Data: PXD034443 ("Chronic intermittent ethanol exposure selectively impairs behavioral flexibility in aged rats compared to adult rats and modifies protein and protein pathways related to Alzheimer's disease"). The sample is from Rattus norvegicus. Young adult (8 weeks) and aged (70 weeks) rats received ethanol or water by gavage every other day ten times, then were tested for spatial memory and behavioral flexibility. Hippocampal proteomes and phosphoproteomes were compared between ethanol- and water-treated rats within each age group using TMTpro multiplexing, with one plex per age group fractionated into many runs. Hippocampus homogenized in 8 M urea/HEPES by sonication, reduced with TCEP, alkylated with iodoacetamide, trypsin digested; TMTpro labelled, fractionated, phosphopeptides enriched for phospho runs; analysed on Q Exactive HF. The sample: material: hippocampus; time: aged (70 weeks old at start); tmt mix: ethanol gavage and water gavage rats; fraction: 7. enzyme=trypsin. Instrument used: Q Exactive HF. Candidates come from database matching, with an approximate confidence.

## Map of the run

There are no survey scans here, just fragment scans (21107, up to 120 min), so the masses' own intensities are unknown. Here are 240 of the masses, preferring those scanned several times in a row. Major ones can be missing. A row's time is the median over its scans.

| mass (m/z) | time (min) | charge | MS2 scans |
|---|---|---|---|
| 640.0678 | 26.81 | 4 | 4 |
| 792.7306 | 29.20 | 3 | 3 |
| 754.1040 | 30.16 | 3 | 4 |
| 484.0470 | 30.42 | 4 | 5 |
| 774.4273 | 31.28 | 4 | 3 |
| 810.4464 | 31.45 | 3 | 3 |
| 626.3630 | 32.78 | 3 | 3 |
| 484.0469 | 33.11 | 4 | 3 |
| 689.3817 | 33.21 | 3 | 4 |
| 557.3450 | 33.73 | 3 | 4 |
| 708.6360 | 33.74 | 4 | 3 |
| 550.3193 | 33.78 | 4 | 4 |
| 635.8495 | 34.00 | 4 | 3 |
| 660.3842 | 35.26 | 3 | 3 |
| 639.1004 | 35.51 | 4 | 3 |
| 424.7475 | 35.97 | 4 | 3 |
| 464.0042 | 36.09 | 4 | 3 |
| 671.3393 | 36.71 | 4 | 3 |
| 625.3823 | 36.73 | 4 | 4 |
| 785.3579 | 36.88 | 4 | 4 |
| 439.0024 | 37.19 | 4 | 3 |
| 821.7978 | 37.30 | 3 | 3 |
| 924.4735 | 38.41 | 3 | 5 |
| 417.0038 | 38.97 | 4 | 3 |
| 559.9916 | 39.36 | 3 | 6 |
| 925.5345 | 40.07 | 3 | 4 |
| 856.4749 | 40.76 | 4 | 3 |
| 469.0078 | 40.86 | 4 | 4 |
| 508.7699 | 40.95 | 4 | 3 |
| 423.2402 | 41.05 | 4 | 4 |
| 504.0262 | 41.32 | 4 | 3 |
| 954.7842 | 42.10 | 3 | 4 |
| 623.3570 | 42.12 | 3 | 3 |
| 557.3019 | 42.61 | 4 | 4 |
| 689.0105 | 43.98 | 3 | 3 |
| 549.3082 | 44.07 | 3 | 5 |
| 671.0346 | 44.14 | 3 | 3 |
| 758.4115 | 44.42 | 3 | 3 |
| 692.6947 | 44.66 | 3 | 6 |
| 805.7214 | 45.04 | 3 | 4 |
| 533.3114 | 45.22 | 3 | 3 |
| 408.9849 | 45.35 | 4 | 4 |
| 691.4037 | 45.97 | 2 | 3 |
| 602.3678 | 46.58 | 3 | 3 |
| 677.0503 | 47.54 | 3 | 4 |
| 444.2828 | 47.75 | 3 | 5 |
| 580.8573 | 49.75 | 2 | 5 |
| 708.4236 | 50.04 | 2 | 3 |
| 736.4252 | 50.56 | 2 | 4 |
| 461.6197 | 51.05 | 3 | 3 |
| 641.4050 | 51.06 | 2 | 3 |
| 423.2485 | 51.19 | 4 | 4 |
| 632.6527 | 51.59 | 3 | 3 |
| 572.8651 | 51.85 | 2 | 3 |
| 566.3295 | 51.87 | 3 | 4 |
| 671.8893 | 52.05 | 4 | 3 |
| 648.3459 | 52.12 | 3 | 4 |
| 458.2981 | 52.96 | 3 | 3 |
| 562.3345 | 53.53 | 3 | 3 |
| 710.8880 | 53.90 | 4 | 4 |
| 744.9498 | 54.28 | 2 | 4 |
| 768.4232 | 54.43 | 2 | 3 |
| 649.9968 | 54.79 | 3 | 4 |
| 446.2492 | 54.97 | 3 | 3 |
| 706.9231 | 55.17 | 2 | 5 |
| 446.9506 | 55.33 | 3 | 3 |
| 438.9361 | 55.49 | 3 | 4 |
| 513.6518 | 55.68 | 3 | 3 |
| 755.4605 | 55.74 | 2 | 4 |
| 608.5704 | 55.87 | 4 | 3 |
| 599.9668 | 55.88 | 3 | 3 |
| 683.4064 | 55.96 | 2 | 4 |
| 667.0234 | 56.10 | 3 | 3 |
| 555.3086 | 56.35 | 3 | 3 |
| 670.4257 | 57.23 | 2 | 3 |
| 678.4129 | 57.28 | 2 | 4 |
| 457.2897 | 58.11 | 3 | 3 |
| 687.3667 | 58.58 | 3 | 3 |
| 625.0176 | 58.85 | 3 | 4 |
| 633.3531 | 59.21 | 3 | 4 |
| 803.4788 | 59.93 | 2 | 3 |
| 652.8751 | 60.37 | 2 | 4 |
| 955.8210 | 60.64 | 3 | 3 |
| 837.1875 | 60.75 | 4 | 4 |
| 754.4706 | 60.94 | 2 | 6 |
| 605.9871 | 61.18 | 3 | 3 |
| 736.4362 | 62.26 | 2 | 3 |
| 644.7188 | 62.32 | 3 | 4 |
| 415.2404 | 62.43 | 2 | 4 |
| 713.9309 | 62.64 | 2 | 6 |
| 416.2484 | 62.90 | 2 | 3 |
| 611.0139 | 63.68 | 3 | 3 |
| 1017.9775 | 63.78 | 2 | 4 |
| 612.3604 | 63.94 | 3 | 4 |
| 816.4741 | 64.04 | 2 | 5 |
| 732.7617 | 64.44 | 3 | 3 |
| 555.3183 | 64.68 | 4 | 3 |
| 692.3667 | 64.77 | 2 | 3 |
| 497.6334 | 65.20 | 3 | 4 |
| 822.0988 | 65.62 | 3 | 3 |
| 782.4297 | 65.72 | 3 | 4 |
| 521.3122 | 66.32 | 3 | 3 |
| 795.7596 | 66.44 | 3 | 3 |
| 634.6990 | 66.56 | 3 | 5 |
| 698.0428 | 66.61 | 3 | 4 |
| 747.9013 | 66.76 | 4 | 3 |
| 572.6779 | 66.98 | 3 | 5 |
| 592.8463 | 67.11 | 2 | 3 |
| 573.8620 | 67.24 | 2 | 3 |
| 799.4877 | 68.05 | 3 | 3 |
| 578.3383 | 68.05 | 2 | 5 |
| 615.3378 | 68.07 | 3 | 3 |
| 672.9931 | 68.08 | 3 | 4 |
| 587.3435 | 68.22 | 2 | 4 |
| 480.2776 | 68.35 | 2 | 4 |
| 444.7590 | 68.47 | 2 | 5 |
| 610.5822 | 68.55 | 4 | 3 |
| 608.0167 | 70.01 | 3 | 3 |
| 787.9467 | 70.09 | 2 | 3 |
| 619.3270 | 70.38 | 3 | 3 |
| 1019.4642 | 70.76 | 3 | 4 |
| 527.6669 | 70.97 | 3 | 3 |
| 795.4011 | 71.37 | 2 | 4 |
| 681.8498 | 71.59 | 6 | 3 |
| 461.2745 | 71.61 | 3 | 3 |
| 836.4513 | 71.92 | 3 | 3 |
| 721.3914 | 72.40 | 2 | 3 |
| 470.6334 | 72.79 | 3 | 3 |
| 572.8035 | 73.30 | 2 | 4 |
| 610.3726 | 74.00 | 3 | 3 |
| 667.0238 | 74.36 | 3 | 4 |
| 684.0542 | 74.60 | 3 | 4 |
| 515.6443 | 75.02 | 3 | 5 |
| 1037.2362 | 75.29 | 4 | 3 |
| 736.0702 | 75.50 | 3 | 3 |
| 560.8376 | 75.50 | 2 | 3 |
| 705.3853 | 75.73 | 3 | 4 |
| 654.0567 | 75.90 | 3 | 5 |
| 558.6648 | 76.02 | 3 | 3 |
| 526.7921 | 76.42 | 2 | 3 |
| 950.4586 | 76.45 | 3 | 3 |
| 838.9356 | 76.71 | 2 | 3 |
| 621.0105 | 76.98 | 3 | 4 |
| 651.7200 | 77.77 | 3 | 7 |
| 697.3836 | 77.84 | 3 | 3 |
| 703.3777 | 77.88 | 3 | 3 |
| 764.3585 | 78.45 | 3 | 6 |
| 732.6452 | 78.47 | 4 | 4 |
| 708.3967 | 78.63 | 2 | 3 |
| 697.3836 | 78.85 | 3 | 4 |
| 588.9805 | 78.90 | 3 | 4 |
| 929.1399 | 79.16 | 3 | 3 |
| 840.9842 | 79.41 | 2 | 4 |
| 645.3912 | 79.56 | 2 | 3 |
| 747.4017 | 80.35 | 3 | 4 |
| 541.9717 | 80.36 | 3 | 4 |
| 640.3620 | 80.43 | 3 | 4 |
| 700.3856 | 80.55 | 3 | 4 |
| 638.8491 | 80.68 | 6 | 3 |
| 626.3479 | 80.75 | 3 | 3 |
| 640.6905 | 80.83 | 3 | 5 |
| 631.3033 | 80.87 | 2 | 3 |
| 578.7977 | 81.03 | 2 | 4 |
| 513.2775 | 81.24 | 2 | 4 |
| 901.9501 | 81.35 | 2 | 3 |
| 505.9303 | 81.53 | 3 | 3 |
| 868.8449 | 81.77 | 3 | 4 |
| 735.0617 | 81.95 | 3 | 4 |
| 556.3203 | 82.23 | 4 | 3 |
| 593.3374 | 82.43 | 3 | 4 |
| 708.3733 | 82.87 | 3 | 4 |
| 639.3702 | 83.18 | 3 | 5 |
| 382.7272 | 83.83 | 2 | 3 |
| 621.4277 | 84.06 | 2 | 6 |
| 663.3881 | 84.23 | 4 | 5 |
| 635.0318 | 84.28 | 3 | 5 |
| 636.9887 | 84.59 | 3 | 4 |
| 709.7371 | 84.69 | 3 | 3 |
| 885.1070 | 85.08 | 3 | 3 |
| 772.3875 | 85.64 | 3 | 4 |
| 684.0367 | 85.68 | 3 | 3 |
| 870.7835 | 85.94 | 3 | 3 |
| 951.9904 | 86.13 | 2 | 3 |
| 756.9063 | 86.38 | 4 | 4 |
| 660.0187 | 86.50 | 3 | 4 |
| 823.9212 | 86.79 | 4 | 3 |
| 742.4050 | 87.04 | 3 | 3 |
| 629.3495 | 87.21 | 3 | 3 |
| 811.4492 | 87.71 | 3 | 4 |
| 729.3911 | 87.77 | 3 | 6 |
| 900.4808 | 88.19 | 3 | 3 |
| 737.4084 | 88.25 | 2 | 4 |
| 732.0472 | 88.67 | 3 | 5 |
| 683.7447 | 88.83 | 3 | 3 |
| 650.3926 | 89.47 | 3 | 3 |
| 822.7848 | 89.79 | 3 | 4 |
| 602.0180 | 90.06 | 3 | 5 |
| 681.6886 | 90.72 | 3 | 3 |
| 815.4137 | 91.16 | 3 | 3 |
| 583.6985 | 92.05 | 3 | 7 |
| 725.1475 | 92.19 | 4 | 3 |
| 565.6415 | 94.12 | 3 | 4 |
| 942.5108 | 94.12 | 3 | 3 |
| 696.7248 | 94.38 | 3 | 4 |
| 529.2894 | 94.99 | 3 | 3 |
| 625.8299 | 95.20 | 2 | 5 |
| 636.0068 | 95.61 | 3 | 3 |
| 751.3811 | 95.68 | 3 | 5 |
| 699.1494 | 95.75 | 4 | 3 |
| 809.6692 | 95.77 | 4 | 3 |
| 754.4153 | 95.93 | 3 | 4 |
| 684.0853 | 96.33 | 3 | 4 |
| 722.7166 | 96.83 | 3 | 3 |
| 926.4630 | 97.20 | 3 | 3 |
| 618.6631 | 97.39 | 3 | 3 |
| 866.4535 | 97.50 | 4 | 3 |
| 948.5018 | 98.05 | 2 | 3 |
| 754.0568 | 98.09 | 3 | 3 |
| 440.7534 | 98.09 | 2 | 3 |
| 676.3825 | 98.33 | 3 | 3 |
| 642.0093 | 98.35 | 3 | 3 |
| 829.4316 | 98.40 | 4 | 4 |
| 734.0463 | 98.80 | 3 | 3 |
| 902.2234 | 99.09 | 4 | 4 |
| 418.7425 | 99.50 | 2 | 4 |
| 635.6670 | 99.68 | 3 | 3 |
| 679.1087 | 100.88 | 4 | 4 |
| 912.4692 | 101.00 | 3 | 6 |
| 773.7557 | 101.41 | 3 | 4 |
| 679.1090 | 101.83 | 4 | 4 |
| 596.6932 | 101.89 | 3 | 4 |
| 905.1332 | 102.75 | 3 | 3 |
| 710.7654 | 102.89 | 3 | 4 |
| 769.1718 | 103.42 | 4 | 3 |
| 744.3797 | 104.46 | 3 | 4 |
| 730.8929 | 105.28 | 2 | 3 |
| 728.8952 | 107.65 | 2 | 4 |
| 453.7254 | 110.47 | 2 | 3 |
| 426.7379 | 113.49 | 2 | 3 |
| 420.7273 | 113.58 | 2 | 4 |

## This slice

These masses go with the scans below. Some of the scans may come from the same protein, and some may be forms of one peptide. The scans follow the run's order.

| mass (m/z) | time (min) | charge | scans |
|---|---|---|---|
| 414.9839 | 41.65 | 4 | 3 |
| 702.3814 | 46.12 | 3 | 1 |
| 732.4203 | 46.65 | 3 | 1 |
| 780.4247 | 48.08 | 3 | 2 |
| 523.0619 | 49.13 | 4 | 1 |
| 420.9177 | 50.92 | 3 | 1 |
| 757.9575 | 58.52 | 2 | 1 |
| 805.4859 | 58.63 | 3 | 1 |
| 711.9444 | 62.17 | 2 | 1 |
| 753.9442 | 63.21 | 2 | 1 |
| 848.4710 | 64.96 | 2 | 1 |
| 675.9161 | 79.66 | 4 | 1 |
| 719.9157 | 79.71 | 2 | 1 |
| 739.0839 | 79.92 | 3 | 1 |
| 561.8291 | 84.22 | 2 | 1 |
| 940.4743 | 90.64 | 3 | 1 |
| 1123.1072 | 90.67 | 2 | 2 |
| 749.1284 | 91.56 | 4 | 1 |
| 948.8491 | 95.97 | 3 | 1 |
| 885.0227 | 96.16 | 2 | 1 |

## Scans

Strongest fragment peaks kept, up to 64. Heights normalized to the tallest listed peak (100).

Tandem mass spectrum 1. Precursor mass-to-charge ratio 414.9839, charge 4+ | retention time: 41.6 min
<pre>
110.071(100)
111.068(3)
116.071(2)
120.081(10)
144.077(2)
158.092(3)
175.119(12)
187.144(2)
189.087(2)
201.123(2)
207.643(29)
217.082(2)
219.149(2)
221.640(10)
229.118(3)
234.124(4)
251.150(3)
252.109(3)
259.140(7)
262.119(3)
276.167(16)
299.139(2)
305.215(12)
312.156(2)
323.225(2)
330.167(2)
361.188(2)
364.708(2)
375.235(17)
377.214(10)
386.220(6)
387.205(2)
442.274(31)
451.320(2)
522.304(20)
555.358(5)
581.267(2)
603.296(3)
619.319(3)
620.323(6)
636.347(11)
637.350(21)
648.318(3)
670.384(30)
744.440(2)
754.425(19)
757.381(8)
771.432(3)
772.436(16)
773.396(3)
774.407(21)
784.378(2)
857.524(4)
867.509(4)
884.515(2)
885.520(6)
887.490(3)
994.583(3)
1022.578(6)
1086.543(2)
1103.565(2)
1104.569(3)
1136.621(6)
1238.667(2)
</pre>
Best match: (tmtpro)-HLDTLHNFVTR
Chance of being right: 0.99
Runners-up: none close
Peaks accounted for: [(110.071, "imm. H"), (120.081, "imm. F"), (158.092, "y1-NH3"), (175.119, "y1"), (189.087, "internal DT-CO"), (201.123, "internal VT"), (217.082, "internal DT"), (221.640, "b1(2+)"), (229.118, "internal LD"), (234.124, "internal NF-CO"), (251.150, "internal LH"), (252.109, "internal HN"), (259.140, "y2-NH3"), (262.119, "internal NF"), (276.167, "y2"), (305.215, "whole tag"), (312.156, "internal LDT-H2O"), (330.167, "internal LDT"), (361.188, "internal NFV"), (375.235, "y3"), (377.214, "b4-H2O(2+)"), (386.220, "b4(2+)"), (387.205, "y6(2+)"), (442.274, "b1"), (522.304, "y4"), (555.358, "b2"), (619.319, "y5-NH3"), (636.347, "y5"), (670.384, "b3"), (771.432, "b4"), (884.515, "b5")]

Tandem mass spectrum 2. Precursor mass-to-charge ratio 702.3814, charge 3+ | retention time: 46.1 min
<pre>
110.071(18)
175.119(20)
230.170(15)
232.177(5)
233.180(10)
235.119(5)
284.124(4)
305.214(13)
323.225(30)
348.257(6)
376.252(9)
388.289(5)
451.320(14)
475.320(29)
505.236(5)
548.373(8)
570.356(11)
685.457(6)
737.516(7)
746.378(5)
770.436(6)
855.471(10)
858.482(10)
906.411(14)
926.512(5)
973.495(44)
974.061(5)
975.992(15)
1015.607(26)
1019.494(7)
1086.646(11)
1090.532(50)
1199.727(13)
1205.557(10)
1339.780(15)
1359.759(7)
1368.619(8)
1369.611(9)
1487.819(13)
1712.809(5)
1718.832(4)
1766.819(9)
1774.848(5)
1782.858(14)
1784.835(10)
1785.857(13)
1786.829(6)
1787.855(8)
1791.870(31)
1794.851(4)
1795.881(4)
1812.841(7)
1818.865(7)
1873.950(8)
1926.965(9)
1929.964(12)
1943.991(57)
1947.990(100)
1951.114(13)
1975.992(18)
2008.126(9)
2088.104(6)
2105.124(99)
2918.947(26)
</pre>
Best match: (tmtpro)-K(tmtpro)YDAIC(cam)QINSER
Chance of being right: 0.99
Runners-up: none close
Peaks accounted for: [(175.119, "y1"), (305.214, "whole tag"), (505.236, "y4"), (737.516, "b1"), (746.378, "y6"), (906.411, "y7"), (1015.607, "b3"), (1019.494, "y8"), (1086.646, "b4"), (1090.532, "y9"), (1199.727, "b5"), (1205.557, "y10"), (1359.759, "b6"), (1368.619, "y11"), (1369.611, "y11+i"), (1487.819, "b7"), (2105.124, "precursor")]

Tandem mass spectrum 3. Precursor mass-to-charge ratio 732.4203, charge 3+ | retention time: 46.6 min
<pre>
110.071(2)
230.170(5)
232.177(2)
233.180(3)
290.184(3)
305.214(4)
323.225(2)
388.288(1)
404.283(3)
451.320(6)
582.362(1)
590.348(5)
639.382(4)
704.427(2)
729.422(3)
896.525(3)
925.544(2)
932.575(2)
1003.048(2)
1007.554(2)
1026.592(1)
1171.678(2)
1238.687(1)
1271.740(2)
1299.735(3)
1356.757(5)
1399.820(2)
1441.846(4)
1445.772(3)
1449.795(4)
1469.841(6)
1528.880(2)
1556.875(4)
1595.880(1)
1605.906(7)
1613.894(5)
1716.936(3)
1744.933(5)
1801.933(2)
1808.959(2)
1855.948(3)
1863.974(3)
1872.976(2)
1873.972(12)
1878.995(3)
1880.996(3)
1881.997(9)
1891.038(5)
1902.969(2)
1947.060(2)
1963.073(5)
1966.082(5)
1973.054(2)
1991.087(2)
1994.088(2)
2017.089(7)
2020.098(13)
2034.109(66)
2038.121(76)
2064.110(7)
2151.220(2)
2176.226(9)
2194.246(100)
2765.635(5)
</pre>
Best match: (tmtpro)-VADRPVTQQGLSGMK(tmtpro)
Chance of being right: 0.99
Runners-up: none close
Peaks accounted for: [(305.214, "whole tag"), (404.283, "b1"), (451.320, "y1"), (582.362, "y2"), (590.348, "b3"), (639.382, "y3"), (729.422, "b4-NH3"), (896.525, "y6"), (925.544, "b6-NH3"), (1007.554, "y7-NH3"), (1026.592, "b7-NH3"), (1171.678, "b8"), (1271.740, "a9"), (1299.735, "b9"), (1356.757, "b10"), (1441.846, "a11"), (1449.795, "y11"), (1469.841, "b11"), (1528.880, "a12"), (1556.875, "b12"), (1595.880, "b13-H2O"), (1605.906, "y12"), (1613.894, "b13"), (1716.936, "a14"), (1744.933, "b14")]

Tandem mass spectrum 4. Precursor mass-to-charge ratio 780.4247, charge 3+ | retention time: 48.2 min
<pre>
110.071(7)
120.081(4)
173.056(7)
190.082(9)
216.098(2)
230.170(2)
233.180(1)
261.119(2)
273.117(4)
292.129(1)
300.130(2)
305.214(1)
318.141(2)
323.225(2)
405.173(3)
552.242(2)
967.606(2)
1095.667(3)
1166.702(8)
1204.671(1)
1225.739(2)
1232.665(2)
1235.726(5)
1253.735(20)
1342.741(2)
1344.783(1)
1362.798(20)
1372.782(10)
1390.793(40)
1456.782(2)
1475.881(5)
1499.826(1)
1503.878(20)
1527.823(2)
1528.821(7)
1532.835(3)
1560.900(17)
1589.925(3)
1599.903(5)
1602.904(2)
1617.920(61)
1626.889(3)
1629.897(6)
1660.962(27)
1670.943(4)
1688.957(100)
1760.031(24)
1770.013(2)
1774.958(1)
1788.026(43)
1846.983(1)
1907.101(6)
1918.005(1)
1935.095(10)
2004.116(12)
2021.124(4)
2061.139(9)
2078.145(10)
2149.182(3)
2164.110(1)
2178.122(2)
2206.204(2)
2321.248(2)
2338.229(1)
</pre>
Best match: (tmtpro)-TK(tmtpro)EQASHLGGAVFSGAGN
Chance of being right: 0.99
Runners-up: none close
Peaks accounted for: [(110.071, "imm. H"), (120.081, "imm. F"), (173.056, "y2-NH3"), (190.082, "y2"), (216.098, "internal SGA"), (261.119, "y3"), (273.117, "internal SGAG"), (292.129, "internal FSG"), (300.130, "y4-H2O"), (305.214, "whole tag"), (318.141, "y4"), (405.173, "y5"), (552.242, "y6"), (967.606, "b3"), (1095.667, "b4"), (1166.702, "b5"), (1225.739, "a6"), (1235.726, "b6-H2O"), (1253.735, "b6"), (1362.798, "a7"), (1372.782, "b7-H2O"), (1390.793, "b7"), (1475.881, "a8"), (1503.878, "b8"), (1560.900, "b9"), (1589.925, "a10"), (1599.903, "b10-H2O"), (1617.920, "b10"), (1660.962, "a11"), (1670.943, "b11-H2O"), (1688.957, "b11"), (1760.031, "a12"), (1770.013, "b12-H2O"), (1788.026, "b12"), (1907.101, "a13"), (1935.095, "b13"), (2004.116, "b14-H2O"), (2061.139, "b15-H2O")]

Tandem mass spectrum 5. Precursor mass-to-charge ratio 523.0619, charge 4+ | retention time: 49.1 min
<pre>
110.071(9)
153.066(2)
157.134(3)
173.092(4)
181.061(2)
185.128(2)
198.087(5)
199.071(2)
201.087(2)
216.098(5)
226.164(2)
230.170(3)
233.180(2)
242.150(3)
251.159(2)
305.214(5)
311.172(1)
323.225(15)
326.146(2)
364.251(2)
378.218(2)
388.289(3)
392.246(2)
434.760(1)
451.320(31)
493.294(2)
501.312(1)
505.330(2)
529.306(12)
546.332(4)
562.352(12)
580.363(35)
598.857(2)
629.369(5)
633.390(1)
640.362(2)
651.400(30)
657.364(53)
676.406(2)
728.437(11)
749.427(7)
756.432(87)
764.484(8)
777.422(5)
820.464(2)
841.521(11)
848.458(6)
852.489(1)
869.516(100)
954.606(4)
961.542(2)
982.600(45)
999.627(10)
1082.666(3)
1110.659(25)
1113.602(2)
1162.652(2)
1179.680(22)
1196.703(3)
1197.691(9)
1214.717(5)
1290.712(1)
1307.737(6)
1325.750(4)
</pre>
Best match: (tmtpro)-SHQVLLQSQLAEK(tmtpro)
Chance of being right: 0.99
Runners-up: none close
Peaks accounted for: [(110.071, "imm. H"), (157.134, "internal LA-CO"), (173.092, "internal AE-CO"), (185.128, "internal LA"), (198.087, "internal QS-H2O"), (201.087, "internal AE"), (216.098, "internal QS"), (226.164, "y1(2+)"), (242.150, "internal LQ"), (305.214, "whole tag"), (364.251, "a1"), (392.246, "b1"), (451.320, "y1"), (501.312, "a2"), (529.306, "b2"), (562.352, "y2-H2O"), (580.363, "y2"), (629.369, "a3"), (633.390, "y3-H2O"), (651.400, "y3"), (657.364, "b3"), (728.437, "a4"), (756.432, "b4"), (764.484, "y4"), (841.521, "a5"), (852.489, "b5-NH3"), (869.516, "b5"), (954.606, "a6"), (982.600, "b6"), (1082.666, "a7"), (1110.659, "b7"), (1179.680, "b8-H2O"), (1197.691, "b8"), (1307.737, "b9-H2O"), (1325.750, "b9")]

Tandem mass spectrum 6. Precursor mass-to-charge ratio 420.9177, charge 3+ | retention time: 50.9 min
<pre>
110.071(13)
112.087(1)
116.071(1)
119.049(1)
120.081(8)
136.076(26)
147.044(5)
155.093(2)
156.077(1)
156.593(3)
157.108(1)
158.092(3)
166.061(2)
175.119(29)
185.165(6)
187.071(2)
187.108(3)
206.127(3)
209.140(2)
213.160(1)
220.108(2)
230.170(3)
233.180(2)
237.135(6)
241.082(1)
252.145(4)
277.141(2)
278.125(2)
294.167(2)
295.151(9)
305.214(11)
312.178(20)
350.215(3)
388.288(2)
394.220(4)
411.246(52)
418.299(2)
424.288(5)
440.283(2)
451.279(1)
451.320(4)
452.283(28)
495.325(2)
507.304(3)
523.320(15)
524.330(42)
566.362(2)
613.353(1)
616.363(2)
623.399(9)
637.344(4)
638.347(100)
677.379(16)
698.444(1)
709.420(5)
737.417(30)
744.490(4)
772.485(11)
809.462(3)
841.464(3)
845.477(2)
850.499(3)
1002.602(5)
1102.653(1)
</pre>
Best match: (tmtpro)-FADVIVHR
Chance of being right: 0.99
Runners-up: none close
Peaks accounted for: [(110.071, "imm. H"), (112.087, "imm. R-NH3"), (120.081, "imm. F"), (156.593, "y2(2+)"), (157.108, "y1-H2O"), (158.092, "y1-NH3"), (175.119, "y1"), (185.165, "internal VI-CO"), (187.071, "internal AD"), (206.127, "y3(2+)"), (209.140, "internal VH-CO"), (213.160, "internal VI"), (237.135, "internal VH"), (294.167, "y2-H2O"), (295.151, "y2-NH3"), (305.214, "whole tag"), (312.178, "y2"), (394.220, "y3-NH3"), (411.246, "y3"), (424.288, "a1"), (452.283, "b1"), (495.325, "a2"), (507.304, "y4-NH3"), (523.320, "b2"), (524.330, "y4"), (623.399, "y5"), (638.347, "b3"), (709.420, "a4"), (737.417, "b4"), (809.462, "y7"), (850.499, "b5")]

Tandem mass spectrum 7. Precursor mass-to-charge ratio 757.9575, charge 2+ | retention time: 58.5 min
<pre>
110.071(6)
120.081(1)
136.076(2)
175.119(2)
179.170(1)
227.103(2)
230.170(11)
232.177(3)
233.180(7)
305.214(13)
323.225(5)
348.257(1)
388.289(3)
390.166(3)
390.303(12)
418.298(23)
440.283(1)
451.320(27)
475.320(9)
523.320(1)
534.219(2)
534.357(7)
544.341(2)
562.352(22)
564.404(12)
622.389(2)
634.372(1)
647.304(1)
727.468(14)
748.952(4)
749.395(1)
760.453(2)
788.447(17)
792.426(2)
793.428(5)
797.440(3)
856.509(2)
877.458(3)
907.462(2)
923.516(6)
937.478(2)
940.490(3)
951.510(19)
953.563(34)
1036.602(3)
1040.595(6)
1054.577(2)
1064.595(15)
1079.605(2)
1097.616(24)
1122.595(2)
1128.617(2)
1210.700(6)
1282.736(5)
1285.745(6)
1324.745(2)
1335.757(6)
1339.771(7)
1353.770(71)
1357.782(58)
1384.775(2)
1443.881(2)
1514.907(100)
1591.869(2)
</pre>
Best match: (tmtpro)-IGSPEYIK(tmtpro)
Chance of being right: 0.99
Runners-up: none close
Peaks accounted for: [(136.076, "imm. Y"), (227.103, "internal PE"), (305.214, "whole tag"), (390.166, "internal PEY"), (390.303, "a1"), (418.298, "b1"), (451.320, "y1"), (475.320, "b2"), (534.357, "a3"), (544.341, "b3-H2O"), (562.352, "b3"), (564.404, "y2"), (727.468, "y3"), (748.952, "precursor-H2O(2+)"), (760.453, "a5"), (788.447, "b5"), (856.509, "y4"), (923.516, "a6"), (951.510, "b6"), (953.563, "y5"), (1036.602, "a7"), (1040.595, "y6"), (1064.595, "b7"), (1079.605, "y7-H2O"), (1097.616, "y7"), (1514.907, "precursor")]

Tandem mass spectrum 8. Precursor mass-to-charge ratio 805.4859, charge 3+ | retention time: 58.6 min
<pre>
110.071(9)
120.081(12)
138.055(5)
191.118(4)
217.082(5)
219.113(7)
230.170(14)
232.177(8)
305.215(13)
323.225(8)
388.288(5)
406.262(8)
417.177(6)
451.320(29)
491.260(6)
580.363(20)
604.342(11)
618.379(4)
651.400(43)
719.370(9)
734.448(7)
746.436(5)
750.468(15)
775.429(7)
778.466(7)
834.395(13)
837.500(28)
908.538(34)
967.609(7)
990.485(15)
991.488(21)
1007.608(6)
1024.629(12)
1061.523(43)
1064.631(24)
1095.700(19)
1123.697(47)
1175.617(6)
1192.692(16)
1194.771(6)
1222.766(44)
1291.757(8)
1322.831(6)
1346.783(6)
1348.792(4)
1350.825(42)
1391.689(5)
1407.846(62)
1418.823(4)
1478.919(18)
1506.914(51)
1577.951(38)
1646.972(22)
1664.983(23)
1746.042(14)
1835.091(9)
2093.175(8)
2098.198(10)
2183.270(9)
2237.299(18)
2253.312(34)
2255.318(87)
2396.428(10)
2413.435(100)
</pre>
Best match: (tmtpro)-TK(tmtpro)EGVVQGVASVAEK(tmtpro)
Chance of being right: 0.99
Runners-up: none close
Peaks accounted for: [(305.215, "whole tag"), (406.262, "b1"), (451.320, "y1"), (580.363, "y2"), (651.400, "y3"), (750.468, "y4"), (837.500, "y5"), (908.538, "y6"), (967.609, "b3"), (1007.608, "y7"), (1024.629, "b4"), (1064.631, "y8"), (1095.700, "a5"), (1123.697, "b5"), (1192.692, "y9"), (1194.771, "a6"), (1222.766, "b6"), (1291.757, "y10"), (1322.831, "a7"), (1350.825, "b7"), (1407.846, "b8"), (1478.919, "a9"), (1506.914, "b9"), (1577.951, "b10"), (1646.972, "b11-H2O"), (1664.983, "b11"), (1746.042, "b12-H2O"), (1835.091, "b13")]

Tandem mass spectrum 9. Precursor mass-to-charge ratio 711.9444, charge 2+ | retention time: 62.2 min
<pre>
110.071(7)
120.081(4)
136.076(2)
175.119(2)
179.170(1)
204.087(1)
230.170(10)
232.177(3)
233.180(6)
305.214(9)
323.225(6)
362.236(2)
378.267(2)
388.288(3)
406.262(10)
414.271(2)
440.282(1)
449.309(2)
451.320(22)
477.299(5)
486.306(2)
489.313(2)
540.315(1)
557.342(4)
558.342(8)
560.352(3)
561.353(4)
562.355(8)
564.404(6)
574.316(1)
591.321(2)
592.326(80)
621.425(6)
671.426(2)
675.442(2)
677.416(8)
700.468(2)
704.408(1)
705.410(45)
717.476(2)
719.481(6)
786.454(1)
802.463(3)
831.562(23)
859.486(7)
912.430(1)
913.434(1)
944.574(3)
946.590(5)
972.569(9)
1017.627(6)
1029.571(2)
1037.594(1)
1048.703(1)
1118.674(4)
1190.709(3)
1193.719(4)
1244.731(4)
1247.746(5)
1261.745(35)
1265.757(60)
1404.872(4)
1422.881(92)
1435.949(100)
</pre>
Best match: (tmtpro)-TADIPGLK(tmtpro)
Chance of being right: 0.99
Runners-up: none close
Peaks accounted for: [(305.214, "whole tag"), (378.267, "a1"), (406.262, "b1"), (449.309, "a2"), (451.320, "y1"), (477.299, "b2"), (564.404, "y2"), (574.316, "b3-H2O"), (592.326, "b3"), (621.425, "y3"), (677.416, "a4"), (700.468, "y4-H2O"), (705.410, "b4"), (802.463, "b5"), (831.562, "y5"), (859.486, "b6"), (944.574, "a7"), (946.590, "y6"), (972.569, "b7"), (1017.627, "y7"), (1422.881, "precursor")]

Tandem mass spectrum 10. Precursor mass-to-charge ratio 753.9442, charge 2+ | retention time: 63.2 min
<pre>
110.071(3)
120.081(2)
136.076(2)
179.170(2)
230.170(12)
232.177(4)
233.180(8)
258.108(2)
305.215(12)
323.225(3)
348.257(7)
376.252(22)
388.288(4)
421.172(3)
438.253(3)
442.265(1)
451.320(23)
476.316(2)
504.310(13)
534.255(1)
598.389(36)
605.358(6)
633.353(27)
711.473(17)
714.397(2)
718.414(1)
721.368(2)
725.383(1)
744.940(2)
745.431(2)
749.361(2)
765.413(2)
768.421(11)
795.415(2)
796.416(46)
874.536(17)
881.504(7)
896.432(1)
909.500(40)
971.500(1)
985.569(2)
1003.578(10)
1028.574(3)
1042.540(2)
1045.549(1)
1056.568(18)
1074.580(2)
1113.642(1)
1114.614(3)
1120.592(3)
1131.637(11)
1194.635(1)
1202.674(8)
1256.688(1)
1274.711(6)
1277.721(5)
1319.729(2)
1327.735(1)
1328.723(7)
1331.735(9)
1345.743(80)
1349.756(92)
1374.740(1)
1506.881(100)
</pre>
Best match: (tmtpro)-AQEYIFK(tmtpro)
Chance of being right: 0.99
Runners-up: none close
Peaks accounted for: [(120.081, "imm. F"), (136.076, "imm. Y"), (258.108, "internal QE"), (305.215, "whole tag"), (348.257, "a1"), (376.252, "b1"), (421.172, "internal QEY"), (451.320, "y1"), (476.316, "a2"), (504.310, "b2"), (534.255, "internal QEYI"), (598.389, "y2"), (605.358, "a3"), (633.353, "b3"), (711.473, "y3"), (744.940, "precursor-H2O(2+)"), (745.431, "precursor-NH3(2+)"), (768.421, "a4"), (796.416, "b4"), (874.536, "y4"), (881.504, "a5"), (909.500, "b5"), (985.569, "y5-H2O"), (1003.578, "y5"), (1028.574, "a6"), (1056.568, "b6"), (1114.614, "y6-NH3"), (1131.637, "y6"), (1506.881, "precursor")]

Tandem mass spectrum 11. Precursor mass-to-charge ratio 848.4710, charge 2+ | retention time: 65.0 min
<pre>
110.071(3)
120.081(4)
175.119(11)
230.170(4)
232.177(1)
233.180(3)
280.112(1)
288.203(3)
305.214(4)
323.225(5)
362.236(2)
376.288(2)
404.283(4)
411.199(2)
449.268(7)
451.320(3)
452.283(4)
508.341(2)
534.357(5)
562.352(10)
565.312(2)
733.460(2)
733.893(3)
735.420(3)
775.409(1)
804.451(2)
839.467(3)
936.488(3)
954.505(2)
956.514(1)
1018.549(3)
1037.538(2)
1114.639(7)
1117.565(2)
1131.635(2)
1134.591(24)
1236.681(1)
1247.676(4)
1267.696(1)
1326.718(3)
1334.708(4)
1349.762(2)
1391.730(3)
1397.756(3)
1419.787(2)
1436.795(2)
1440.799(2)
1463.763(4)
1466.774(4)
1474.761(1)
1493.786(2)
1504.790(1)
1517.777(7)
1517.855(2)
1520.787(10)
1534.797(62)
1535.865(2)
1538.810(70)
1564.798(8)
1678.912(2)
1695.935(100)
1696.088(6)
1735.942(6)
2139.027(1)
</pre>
Best match: (tmtpro)-GSLPTSGNISGFVR
Chance of being right: 0.99
Runners-up: none close
Peaks accounted for: [(120.081, "imm. F"), (175.119, "y1"), (305.214, "whole tag"), (362.236, "b1"), (449.268, "b2"), (534.357, "a3"), (562.352, "b3"), (565.312, "y5"), (775.409, "y7-NH3"), (839.467, "precursor-H2O(2+)"), (936.488, "y9"), (1018.549, "b8"), (1037.538, "y10"), (1117.565, "y11-NH3"), (1131.635, "b9"), (1134.591, "y11"), (1247.676, "y12"), (1334.708, "y13"), (1504.790, "b13-NH3"), (1695.935, "precursor")]

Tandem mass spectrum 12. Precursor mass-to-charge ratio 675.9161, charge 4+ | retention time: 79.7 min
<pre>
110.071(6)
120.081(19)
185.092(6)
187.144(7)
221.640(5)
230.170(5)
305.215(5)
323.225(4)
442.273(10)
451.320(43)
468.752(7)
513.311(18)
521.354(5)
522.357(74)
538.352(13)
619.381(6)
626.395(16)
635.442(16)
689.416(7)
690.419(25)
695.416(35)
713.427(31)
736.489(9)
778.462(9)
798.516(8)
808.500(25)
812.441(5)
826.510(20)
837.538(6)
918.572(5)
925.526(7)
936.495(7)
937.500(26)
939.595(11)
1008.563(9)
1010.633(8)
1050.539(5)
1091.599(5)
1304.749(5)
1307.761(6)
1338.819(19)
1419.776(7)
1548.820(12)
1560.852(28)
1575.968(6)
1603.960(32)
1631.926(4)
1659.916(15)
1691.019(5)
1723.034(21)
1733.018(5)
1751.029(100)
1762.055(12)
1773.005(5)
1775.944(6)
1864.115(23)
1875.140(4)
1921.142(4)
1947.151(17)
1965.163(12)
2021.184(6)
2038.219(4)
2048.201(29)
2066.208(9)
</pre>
Best match: (tmtpro)-HALSLIATARPPAFITTIAK(tmtpro)
Chance of being right: 0.99
Runners-up: none close
Peaks accounted for: [(110.071, "imm. H"), (120.081, "imm. F"), (221.640, "b1(2+)"), (305.215, "whole tag"), (442.273, "b1"), (451.320, "y1"), (513.311, "b2"), (522.357, "y2"), (626.395, "b3"), (635.442, "y3"), (695.416, "b4-H2O"), (713.427, "b4"), (736.489, "y4"), (798.516, "a5"), (808.500, "b5-H2O"), (826.510, "b5"), (837.538, "y5"), (939.595, "b6"), (1010.633, "b7"), (1338.819, "b10"), (1575.968, "a13"), (1603.960, "b13"), (1691.019, "y13"), (1723.034, "a14"), (1733.018, "b14-H2O"), (1751.029, "b14"), (1762.055, "y14"), (1864.115, "b15"), (1875.140, "y15"), (1947.151, "b16-H2O"), (1965.163, "b16"), (2038.219, "a17"), (2048.201, "b17-H2O"), (2066.208, "b17")]

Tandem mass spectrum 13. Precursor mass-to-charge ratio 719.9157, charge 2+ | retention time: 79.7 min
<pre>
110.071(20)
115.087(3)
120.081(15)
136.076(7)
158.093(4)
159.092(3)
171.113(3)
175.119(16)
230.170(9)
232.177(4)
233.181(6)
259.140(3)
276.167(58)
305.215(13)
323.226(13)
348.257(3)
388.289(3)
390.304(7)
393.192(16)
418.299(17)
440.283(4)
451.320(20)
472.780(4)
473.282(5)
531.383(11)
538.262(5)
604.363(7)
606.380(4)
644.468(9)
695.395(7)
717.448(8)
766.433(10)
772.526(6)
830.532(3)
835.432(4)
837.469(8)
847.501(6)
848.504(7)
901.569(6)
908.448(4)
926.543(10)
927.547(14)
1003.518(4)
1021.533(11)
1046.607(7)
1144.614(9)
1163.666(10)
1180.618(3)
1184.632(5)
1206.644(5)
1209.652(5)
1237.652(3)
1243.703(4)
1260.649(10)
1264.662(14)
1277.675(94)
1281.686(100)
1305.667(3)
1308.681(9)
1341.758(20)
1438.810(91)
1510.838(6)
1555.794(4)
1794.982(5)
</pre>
Best match: (tmtpro)-ILLQEFDTR
Chance of being right: 0.99
Runners-up: none close
Peaks accounted for: [(120.081, "imm. F"), (158.093, "y1-NH3"), (175.119, "y1"), (259.140, "y2-NH3"), (276.167, "y2"), (305.215, "whole tag"), (390.304, "a1"), (418.299, "b1"), (531.383, "b2"), (538.262, "y4"), (644.468, "b3"), (772.526, "b4"), (901.569, "b5"), (908.448, "y7"), (1003.518, "y8-H2O"), (1021.533, "y8"), (1163.666, "b7")]

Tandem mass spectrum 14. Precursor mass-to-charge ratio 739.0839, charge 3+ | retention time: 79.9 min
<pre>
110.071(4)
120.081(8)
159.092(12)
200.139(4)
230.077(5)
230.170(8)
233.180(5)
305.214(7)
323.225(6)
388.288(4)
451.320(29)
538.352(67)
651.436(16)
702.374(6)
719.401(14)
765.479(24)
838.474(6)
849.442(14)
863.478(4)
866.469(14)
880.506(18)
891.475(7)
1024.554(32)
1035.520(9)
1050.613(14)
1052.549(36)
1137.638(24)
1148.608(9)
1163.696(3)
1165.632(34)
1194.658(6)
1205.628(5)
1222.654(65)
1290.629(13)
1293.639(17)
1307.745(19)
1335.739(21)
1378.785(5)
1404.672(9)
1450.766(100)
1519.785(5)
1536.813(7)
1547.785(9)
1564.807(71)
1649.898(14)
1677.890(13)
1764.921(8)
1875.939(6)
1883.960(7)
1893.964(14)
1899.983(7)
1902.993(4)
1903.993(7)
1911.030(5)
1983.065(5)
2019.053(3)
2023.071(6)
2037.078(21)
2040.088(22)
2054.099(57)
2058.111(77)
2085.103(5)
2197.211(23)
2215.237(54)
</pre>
Best match: (tmtpro)-REEFWLGLDNLSK(tmtpro)
Chance of being right: 0.99
Runners-up: none close
Peaks accounted for: [(120.081, "imm. F"), (159.092, "imm. W"), (230.077, "internal DN"), (305.214, "whole tag"), (451.320, "y1"), (538.352, "y2"), (651.436, "y3"), (702.374, "b3-NH3"), (719.401, "b3"), (765.479, "y4"), (838.474, "a4"), (849.442, "b4-NH3"), (863.478, "y5-NH3"), (866.469, "b4"), (880.506, "y5"), (1024.554, "a5"), (1035.520, "b5-NH3"), (1050.613, "y7"), (1052.549, "b5"), (1137.638, "a6"), (1148.608, "b6-NH3"), (1163.696, "y8"), (1165.632, "b6"), (1194.658, "a7"), (1205.628, "b7-NH3"), (1222.654, "b7"), (1307.745, "a8"), (1335.739, "b8"), (1450.766, "b9"), (1536.813, "a10"), (1547.785, "b10-NH3"), (1564.807, "b10"), (1649.898, "a11"), (1677.890, "b11"), (1764.921, "b12"), (2215.237, "precursor")]

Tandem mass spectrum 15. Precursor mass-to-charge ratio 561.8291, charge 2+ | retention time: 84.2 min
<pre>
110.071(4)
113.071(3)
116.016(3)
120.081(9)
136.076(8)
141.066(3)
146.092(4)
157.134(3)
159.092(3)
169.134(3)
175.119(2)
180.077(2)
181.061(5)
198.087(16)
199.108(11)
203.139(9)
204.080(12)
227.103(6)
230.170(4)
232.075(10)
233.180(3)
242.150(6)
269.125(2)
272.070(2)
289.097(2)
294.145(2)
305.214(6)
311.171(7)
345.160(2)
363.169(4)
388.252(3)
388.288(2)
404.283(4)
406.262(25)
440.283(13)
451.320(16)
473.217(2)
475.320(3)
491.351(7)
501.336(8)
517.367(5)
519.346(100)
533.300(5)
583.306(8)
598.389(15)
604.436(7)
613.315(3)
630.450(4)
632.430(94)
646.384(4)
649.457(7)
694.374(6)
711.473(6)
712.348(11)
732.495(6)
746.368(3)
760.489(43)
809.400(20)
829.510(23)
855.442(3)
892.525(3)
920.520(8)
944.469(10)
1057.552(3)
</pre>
Best match: none found

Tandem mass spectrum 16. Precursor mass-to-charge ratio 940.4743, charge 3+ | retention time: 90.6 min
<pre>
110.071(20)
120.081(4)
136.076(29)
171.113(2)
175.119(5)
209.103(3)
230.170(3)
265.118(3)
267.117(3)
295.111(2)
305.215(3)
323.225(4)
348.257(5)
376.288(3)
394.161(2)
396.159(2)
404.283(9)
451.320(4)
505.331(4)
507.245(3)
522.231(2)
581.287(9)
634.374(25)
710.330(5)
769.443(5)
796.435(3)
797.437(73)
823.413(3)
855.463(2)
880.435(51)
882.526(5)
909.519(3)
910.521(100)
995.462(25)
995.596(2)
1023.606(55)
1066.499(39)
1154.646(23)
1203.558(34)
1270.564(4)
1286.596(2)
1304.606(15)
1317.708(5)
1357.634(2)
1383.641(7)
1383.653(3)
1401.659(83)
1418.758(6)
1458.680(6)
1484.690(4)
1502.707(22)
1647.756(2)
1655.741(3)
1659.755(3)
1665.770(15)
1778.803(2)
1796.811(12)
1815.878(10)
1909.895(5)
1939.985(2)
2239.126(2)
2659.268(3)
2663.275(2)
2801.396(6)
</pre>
Best match: (tmtpro)-VTEYLIMYTPTHADGLEMQFR
Chance of being right: 0.99
Runners-up: none close
Peaks accounted for: [(110.071, "imm. H"), (120.081, "imm. F"), (136.076, "imm. Y"), (171.113, "internal GL"), (175.119, "y1"), (209.103, "internal HA"), (265.118, "internal YT"), (267.117, "internal MY-CO"), (295.111, "internal MY"), (305.215, "whole tag"), (376.288, "a1"), (394.161, "internal TEY"), (396.159, "internal MYT"), (404.283, "b1"), (505.331, "b2"), (507.245, "internal TEYL"), (522.231, "internal PTHAD"), (581.287, "y4"), (634.374, "b3"), (710.330, "y5"), (769.443, "a4"), (797.437, "b4"), (823.413, "y6"), (880.435, "y7"), (882.526, "a5"), (910.521, "b5"), (995.462, "y8"), (1023.606, "b6"), (1066.499, "y9"), (1154.646, "b7"), (1203.558, "y10"), (1286.596, "y11-H2O"), (1304.606, "y11"), (1317.708, "b8"), (1383.653, "y12-H2O"), (1401.659, "y12"), (1418.758, "b9"), (1484.690, "y13-H2O"), (1502.707, "y13"), (1647.756, "y14-H2O"), (1665.770, "y14"), (1778.803, "y15-H2O"), (1796.811, "y15"), (1909.895, "y16"), (1939.985, "b14"), (2239.126, "b17")]

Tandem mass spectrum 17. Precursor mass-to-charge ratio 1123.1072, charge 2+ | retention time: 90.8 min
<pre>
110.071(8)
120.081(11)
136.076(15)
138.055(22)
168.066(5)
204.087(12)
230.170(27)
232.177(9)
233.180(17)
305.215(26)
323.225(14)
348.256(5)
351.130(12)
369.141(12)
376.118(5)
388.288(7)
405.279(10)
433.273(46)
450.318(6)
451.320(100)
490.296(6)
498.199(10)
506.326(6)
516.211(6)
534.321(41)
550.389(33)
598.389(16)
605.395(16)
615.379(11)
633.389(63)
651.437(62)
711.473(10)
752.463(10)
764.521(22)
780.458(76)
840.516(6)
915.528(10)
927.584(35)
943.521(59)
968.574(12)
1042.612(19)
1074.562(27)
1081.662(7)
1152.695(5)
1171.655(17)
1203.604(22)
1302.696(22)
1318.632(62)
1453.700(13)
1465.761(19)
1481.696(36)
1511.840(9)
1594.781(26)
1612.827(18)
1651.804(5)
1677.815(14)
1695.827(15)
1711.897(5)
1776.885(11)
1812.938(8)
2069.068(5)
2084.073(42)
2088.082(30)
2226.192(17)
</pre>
Best match: (tmtpro)-QTVFYMEDYLTVK(tmtpro)
Chance of being right: 0.99
Runners-up: none close
Peaks accounted for: [(120.081, "imm. F"), (136.076, "imm. Y"), (305.215, "whole tag"), (376.118, "internal MED"), (405.279, "a1"), (433.273, "b1"), (451.320, "y1"), (506.326, "a2"), (534.321, "b2"), (550.389, "y2"), (605.395, "a3"), (615.379, "b3-H2O"), (633.389, "b3"), (651.437, "y3"), (752.463, "a4"), (764.521, "y4"), (780.458, "b4"), (915.528, "a5"), (927.584, "y5"), (943.521, "b5"), (1042.612, "y6"), (1074.562, "b6"), (1171.655, "y7"), (1203.604, "b7"), (1302.696, "y8"), (1318.632, "b8"), (1453.700, "a9"), (1465.761, "y9"), (1481.696, "b9"), (1594.781, "b10"), (1612.827, "y10"), (1677.815, "b11-H2O"), (1695.827, "b11"), (1711.897, "y11"), (1776.885, "b12-H2O"), (1812.938, "y12")]

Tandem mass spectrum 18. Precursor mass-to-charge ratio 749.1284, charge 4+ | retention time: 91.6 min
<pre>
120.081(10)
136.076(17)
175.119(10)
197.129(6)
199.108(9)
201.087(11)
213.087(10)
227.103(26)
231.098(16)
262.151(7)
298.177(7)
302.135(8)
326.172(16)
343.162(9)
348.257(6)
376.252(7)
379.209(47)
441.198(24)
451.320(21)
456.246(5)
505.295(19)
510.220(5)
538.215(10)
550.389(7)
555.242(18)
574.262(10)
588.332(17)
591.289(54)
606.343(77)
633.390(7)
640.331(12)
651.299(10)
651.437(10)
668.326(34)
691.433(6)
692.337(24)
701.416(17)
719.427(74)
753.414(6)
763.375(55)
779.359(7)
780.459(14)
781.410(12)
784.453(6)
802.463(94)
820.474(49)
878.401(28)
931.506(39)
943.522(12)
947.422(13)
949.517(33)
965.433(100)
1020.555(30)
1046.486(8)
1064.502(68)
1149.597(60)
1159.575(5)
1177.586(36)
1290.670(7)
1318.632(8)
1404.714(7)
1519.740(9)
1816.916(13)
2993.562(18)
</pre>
Best match: (tmtpro)-AETITEAEPEVDNLLVSDATPDGFR
Chance of being right: 0.99
Runners-up: none close
Peaks accounted for: [(120.081, "imm. F"), (175.119, "y1"), (199.108, "internal TP"), (201.087, "internal EA"), (213.087, "internal PD"), (227.103, "internal EP"), (231.098, "internal ET"), (302.135, "internal TEA"), (326.172, "internal PEV"), (343.162, "internal DNL"), (348.257, "a1"), (376.252, "b1"), (379.209, "y3"), (441.198, "internal PEVD"), (456.246, "internal DNLL"), (505.295, "b2"), (555.242, "internal PEVDN"), (574.262, "y5-NH3"), (588.332, "b3-H2O"), (591.289, "y5"), (606.343, "b3"), (668.326, "internal PEVDNL"), (691.433, "a4"), (692.337, "y6"), (701.416, "b4-H2O"), (719.427, "b4"), (763.375, "y7"), (802.463, "b5-H2O"), (820.474, "b5"), (878.401, "y8"), (931.506, "b6-H2O"), (947.422, "y9-H2O"), (949.517, "b6"), (965.433, "y9"), (1020.555, "b7"), (1046.486, "y10-H2O"), (1064.502, "y10"), (1149.597, "b8"), (1159.575, "y11-H2O"), (1177.586, "y11"), (1290.670, "y12"), (1404.714, "y13"), (1519.740, "y14"), (1816.916, "b14")]

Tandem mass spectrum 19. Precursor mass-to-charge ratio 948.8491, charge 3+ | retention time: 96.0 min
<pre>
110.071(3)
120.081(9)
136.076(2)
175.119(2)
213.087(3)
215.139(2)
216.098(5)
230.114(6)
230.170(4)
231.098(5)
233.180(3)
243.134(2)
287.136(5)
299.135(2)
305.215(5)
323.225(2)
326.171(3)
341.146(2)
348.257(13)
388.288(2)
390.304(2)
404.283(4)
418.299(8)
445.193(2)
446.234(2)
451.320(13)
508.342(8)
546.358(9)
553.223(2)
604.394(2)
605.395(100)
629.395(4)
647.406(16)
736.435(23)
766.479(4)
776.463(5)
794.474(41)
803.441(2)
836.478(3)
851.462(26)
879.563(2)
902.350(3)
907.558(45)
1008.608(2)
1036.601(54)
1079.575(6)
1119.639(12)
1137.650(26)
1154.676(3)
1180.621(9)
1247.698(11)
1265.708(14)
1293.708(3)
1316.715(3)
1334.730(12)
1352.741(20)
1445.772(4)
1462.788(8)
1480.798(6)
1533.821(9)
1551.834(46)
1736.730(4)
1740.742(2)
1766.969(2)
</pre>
Best match: (tmtpro)-LQTFLETQSQALTEVDMPGK(tmtpro)
Chance of being right: 0.99
Runners-up: none close
Peaks accounted for: [(120.081, "imm. F"), (213.087, "internal ET-H2O"), (215.139, "internal LT"), (216.098, "internal QS"), (230.114, "internal QT"), (231.098, "internal ET"), (243.134, "internal LE"), (287.136, "internal SQA"), (305.215, "whole tag"), (390.304, "a1"), (418.299, "b1"), (445.193, "internal TEVD"), (451.320, "y1"), (508.342, "y2"), (546.358, "b2"), (605.395, "y3"), (629.395, "b3-H2O"), (647.406, "b3"), (736.435, "y4"), (766.479, "a4"), (776.463, "b4-H2O"), (794.474, "b4"), (851.462, "y5"), (879.563, "a5"), (907.558, "b5"), (1008.608, "a6"), (1036.601, "b6"), (1079.575, "y7"), (1119.639, "b7-H2O"), (1137.650, "b7"), (1180.621, "y8"), (1247.698, "b8-H2O"), (1265.708, "b8"), (1293.708, "y9"), (1334.730, "b9-H2O"), (1352.741, "b9"), (1462.788, "b10-H2O"), (1480.798, "b10"), (1533.821, "b11-H2O"), (1551.834, "b11")]

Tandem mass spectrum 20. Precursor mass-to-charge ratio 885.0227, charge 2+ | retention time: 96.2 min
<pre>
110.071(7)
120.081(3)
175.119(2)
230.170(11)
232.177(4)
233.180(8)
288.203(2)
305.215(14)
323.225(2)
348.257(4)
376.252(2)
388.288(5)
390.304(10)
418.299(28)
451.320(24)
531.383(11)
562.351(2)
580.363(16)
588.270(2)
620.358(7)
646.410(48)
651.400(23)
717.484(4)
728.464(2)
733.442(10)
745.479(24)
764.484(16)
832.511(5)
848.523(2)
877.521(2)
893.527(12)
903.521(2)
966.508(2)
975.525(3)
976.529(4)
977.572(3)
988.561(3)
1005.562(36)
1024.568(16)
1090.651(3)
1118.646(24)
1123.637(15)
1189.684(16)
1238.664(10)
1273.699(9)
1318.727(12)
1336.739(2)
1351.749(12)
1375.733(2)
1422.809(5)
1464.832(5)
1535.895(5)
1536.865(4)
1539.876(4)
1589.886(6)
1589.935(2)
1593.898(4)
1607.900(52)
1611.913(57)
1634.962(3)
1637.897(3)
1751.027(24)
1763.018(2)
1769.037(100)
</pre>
Best match: (tmtpro)-LLDVMELAEK(tmtpro)
Chance of being right: 0.99
Runners-up: none close
Peaks accounted for: [(305.215, "whole tag"), (390.304, "a1"), (418.299, "b1"), (451.320, "y1"), (531.383, "b2"), (562.351, "y2-H2O"), (580.363, "y2"), (646.410, "b3"), (651.400, "y3"), (717.484, "a4"), (745.479, "b4"), (764.484, "y4"), (893.527, "y5"), (977.572, "a6"), (1005.562, "b6"), (1024.568, "y6"), (1090.651, "a7"), (1118.646, "b7"), (1123.637, "y7"), (1189.684, "b8"), (1238.664, "y8"), (1318.727, "b9"), (1351.749, "y9"), (1769.037, "precursor")]

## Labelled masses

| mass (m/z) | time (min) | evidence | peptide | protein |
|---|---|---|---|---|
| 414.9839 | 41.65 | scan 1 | (tmtpro)-HLDTLHNFVTR | Dst |
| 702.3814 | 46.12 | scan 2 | (tmtpro)-K(tmtpro)YDAIC(cam)QINSER | Dst |
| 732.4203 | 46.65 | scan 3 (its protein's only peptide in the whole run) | (tmtpro)-VADRPVTQQGLSGMK(tmtpro) | Ift74 (rests on one peptide) |
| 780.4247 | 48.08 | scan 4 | (tmtpro)-TK(tmtpro)EQASHLGGAVFSGAGN | Sncb |
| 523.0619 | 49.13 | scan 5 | (tmtpro)-SHQVLLQSQLAEK(tmtpro) | Uso1 |
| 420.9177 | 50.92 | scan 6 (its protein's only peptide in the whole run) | (tmtpro)-FADVIVHR | Dis3l2 (rests on one peptide) |
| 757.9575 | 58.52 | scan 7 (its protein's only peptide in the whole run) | (tmtpro)-IGSPEYIK(tmtpro) | Edil3 (rests on one peptide) |
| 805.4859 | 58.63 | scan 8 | (tmtpro)-TK(tmtpro)EGVVQGVASVAEK(tmtpro) | Sncb |
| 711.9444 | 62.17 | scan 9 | (tmtpro)-TADIPGLK(tmtpro) | Tnc |
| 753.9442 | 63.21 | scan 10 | (tmtpro)-AQEYIFK(tmtpro) | Dock4 |
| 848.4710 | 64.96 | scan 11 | (tmtpro)-GSLPTSGNISGFVR | Birc6 |
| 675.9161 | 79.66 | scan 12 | (tmtpro)-HALSLIATARPPAFITTIAK(tmtpro) | Wdr7 |
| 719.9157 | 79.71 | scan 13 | (tmtpro)-ILLQEFDTR | Dst |
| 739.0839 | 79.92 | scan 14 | (tmtpro)-REEFWLGLDNLSK(tmtpro) | Tnc |
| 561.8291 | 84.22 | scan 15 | unlabelled | - |
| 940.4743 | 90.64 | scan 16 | (tmtpro)-VTEYLIMYTPTHADGLEMQFR | Tnc |
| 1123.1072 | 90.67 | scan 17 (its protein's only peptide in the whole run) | (tmtpro)-QTVFYMEDYLTVK(tmtpro) | Prmt1 (rests on one peptide) |
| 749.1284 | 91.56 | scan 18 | (tmtpro)-AETITEAEPEVDNLLVSDATPDGFR | Tnc |
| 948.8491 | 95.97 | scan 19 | (tmtpro)-LQTFLETQSQALTEVDMPGK(tmtpro) | Dst |
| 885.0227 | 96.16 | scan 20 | (tmtpro)-LLDVMELAEK(tmtpro) | Dst |

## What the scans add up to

- Scans 1, 2, 13, 19 and 20: 5 peptides of Dystonin (Dst, A0A8I5ZQD4). These scans cover residues 875-885, 4371-4390, 4763-4771, 6010-6021 and 6246-6255 of its 7701 residues.
- Scans 4 and 8: 2 peptides of Beta-synuclein (Sncb, Q63754). These scans cover residues 44-76 of its 137 residues.
- Scans 9, 14, 16 and 18: 4 peptides of Tenascin (Tnc, A0A8I6ARC1). These scans cover residues 649-669, 1128-1135, 1614-1638 and 2052-2064 of its 2202 residues.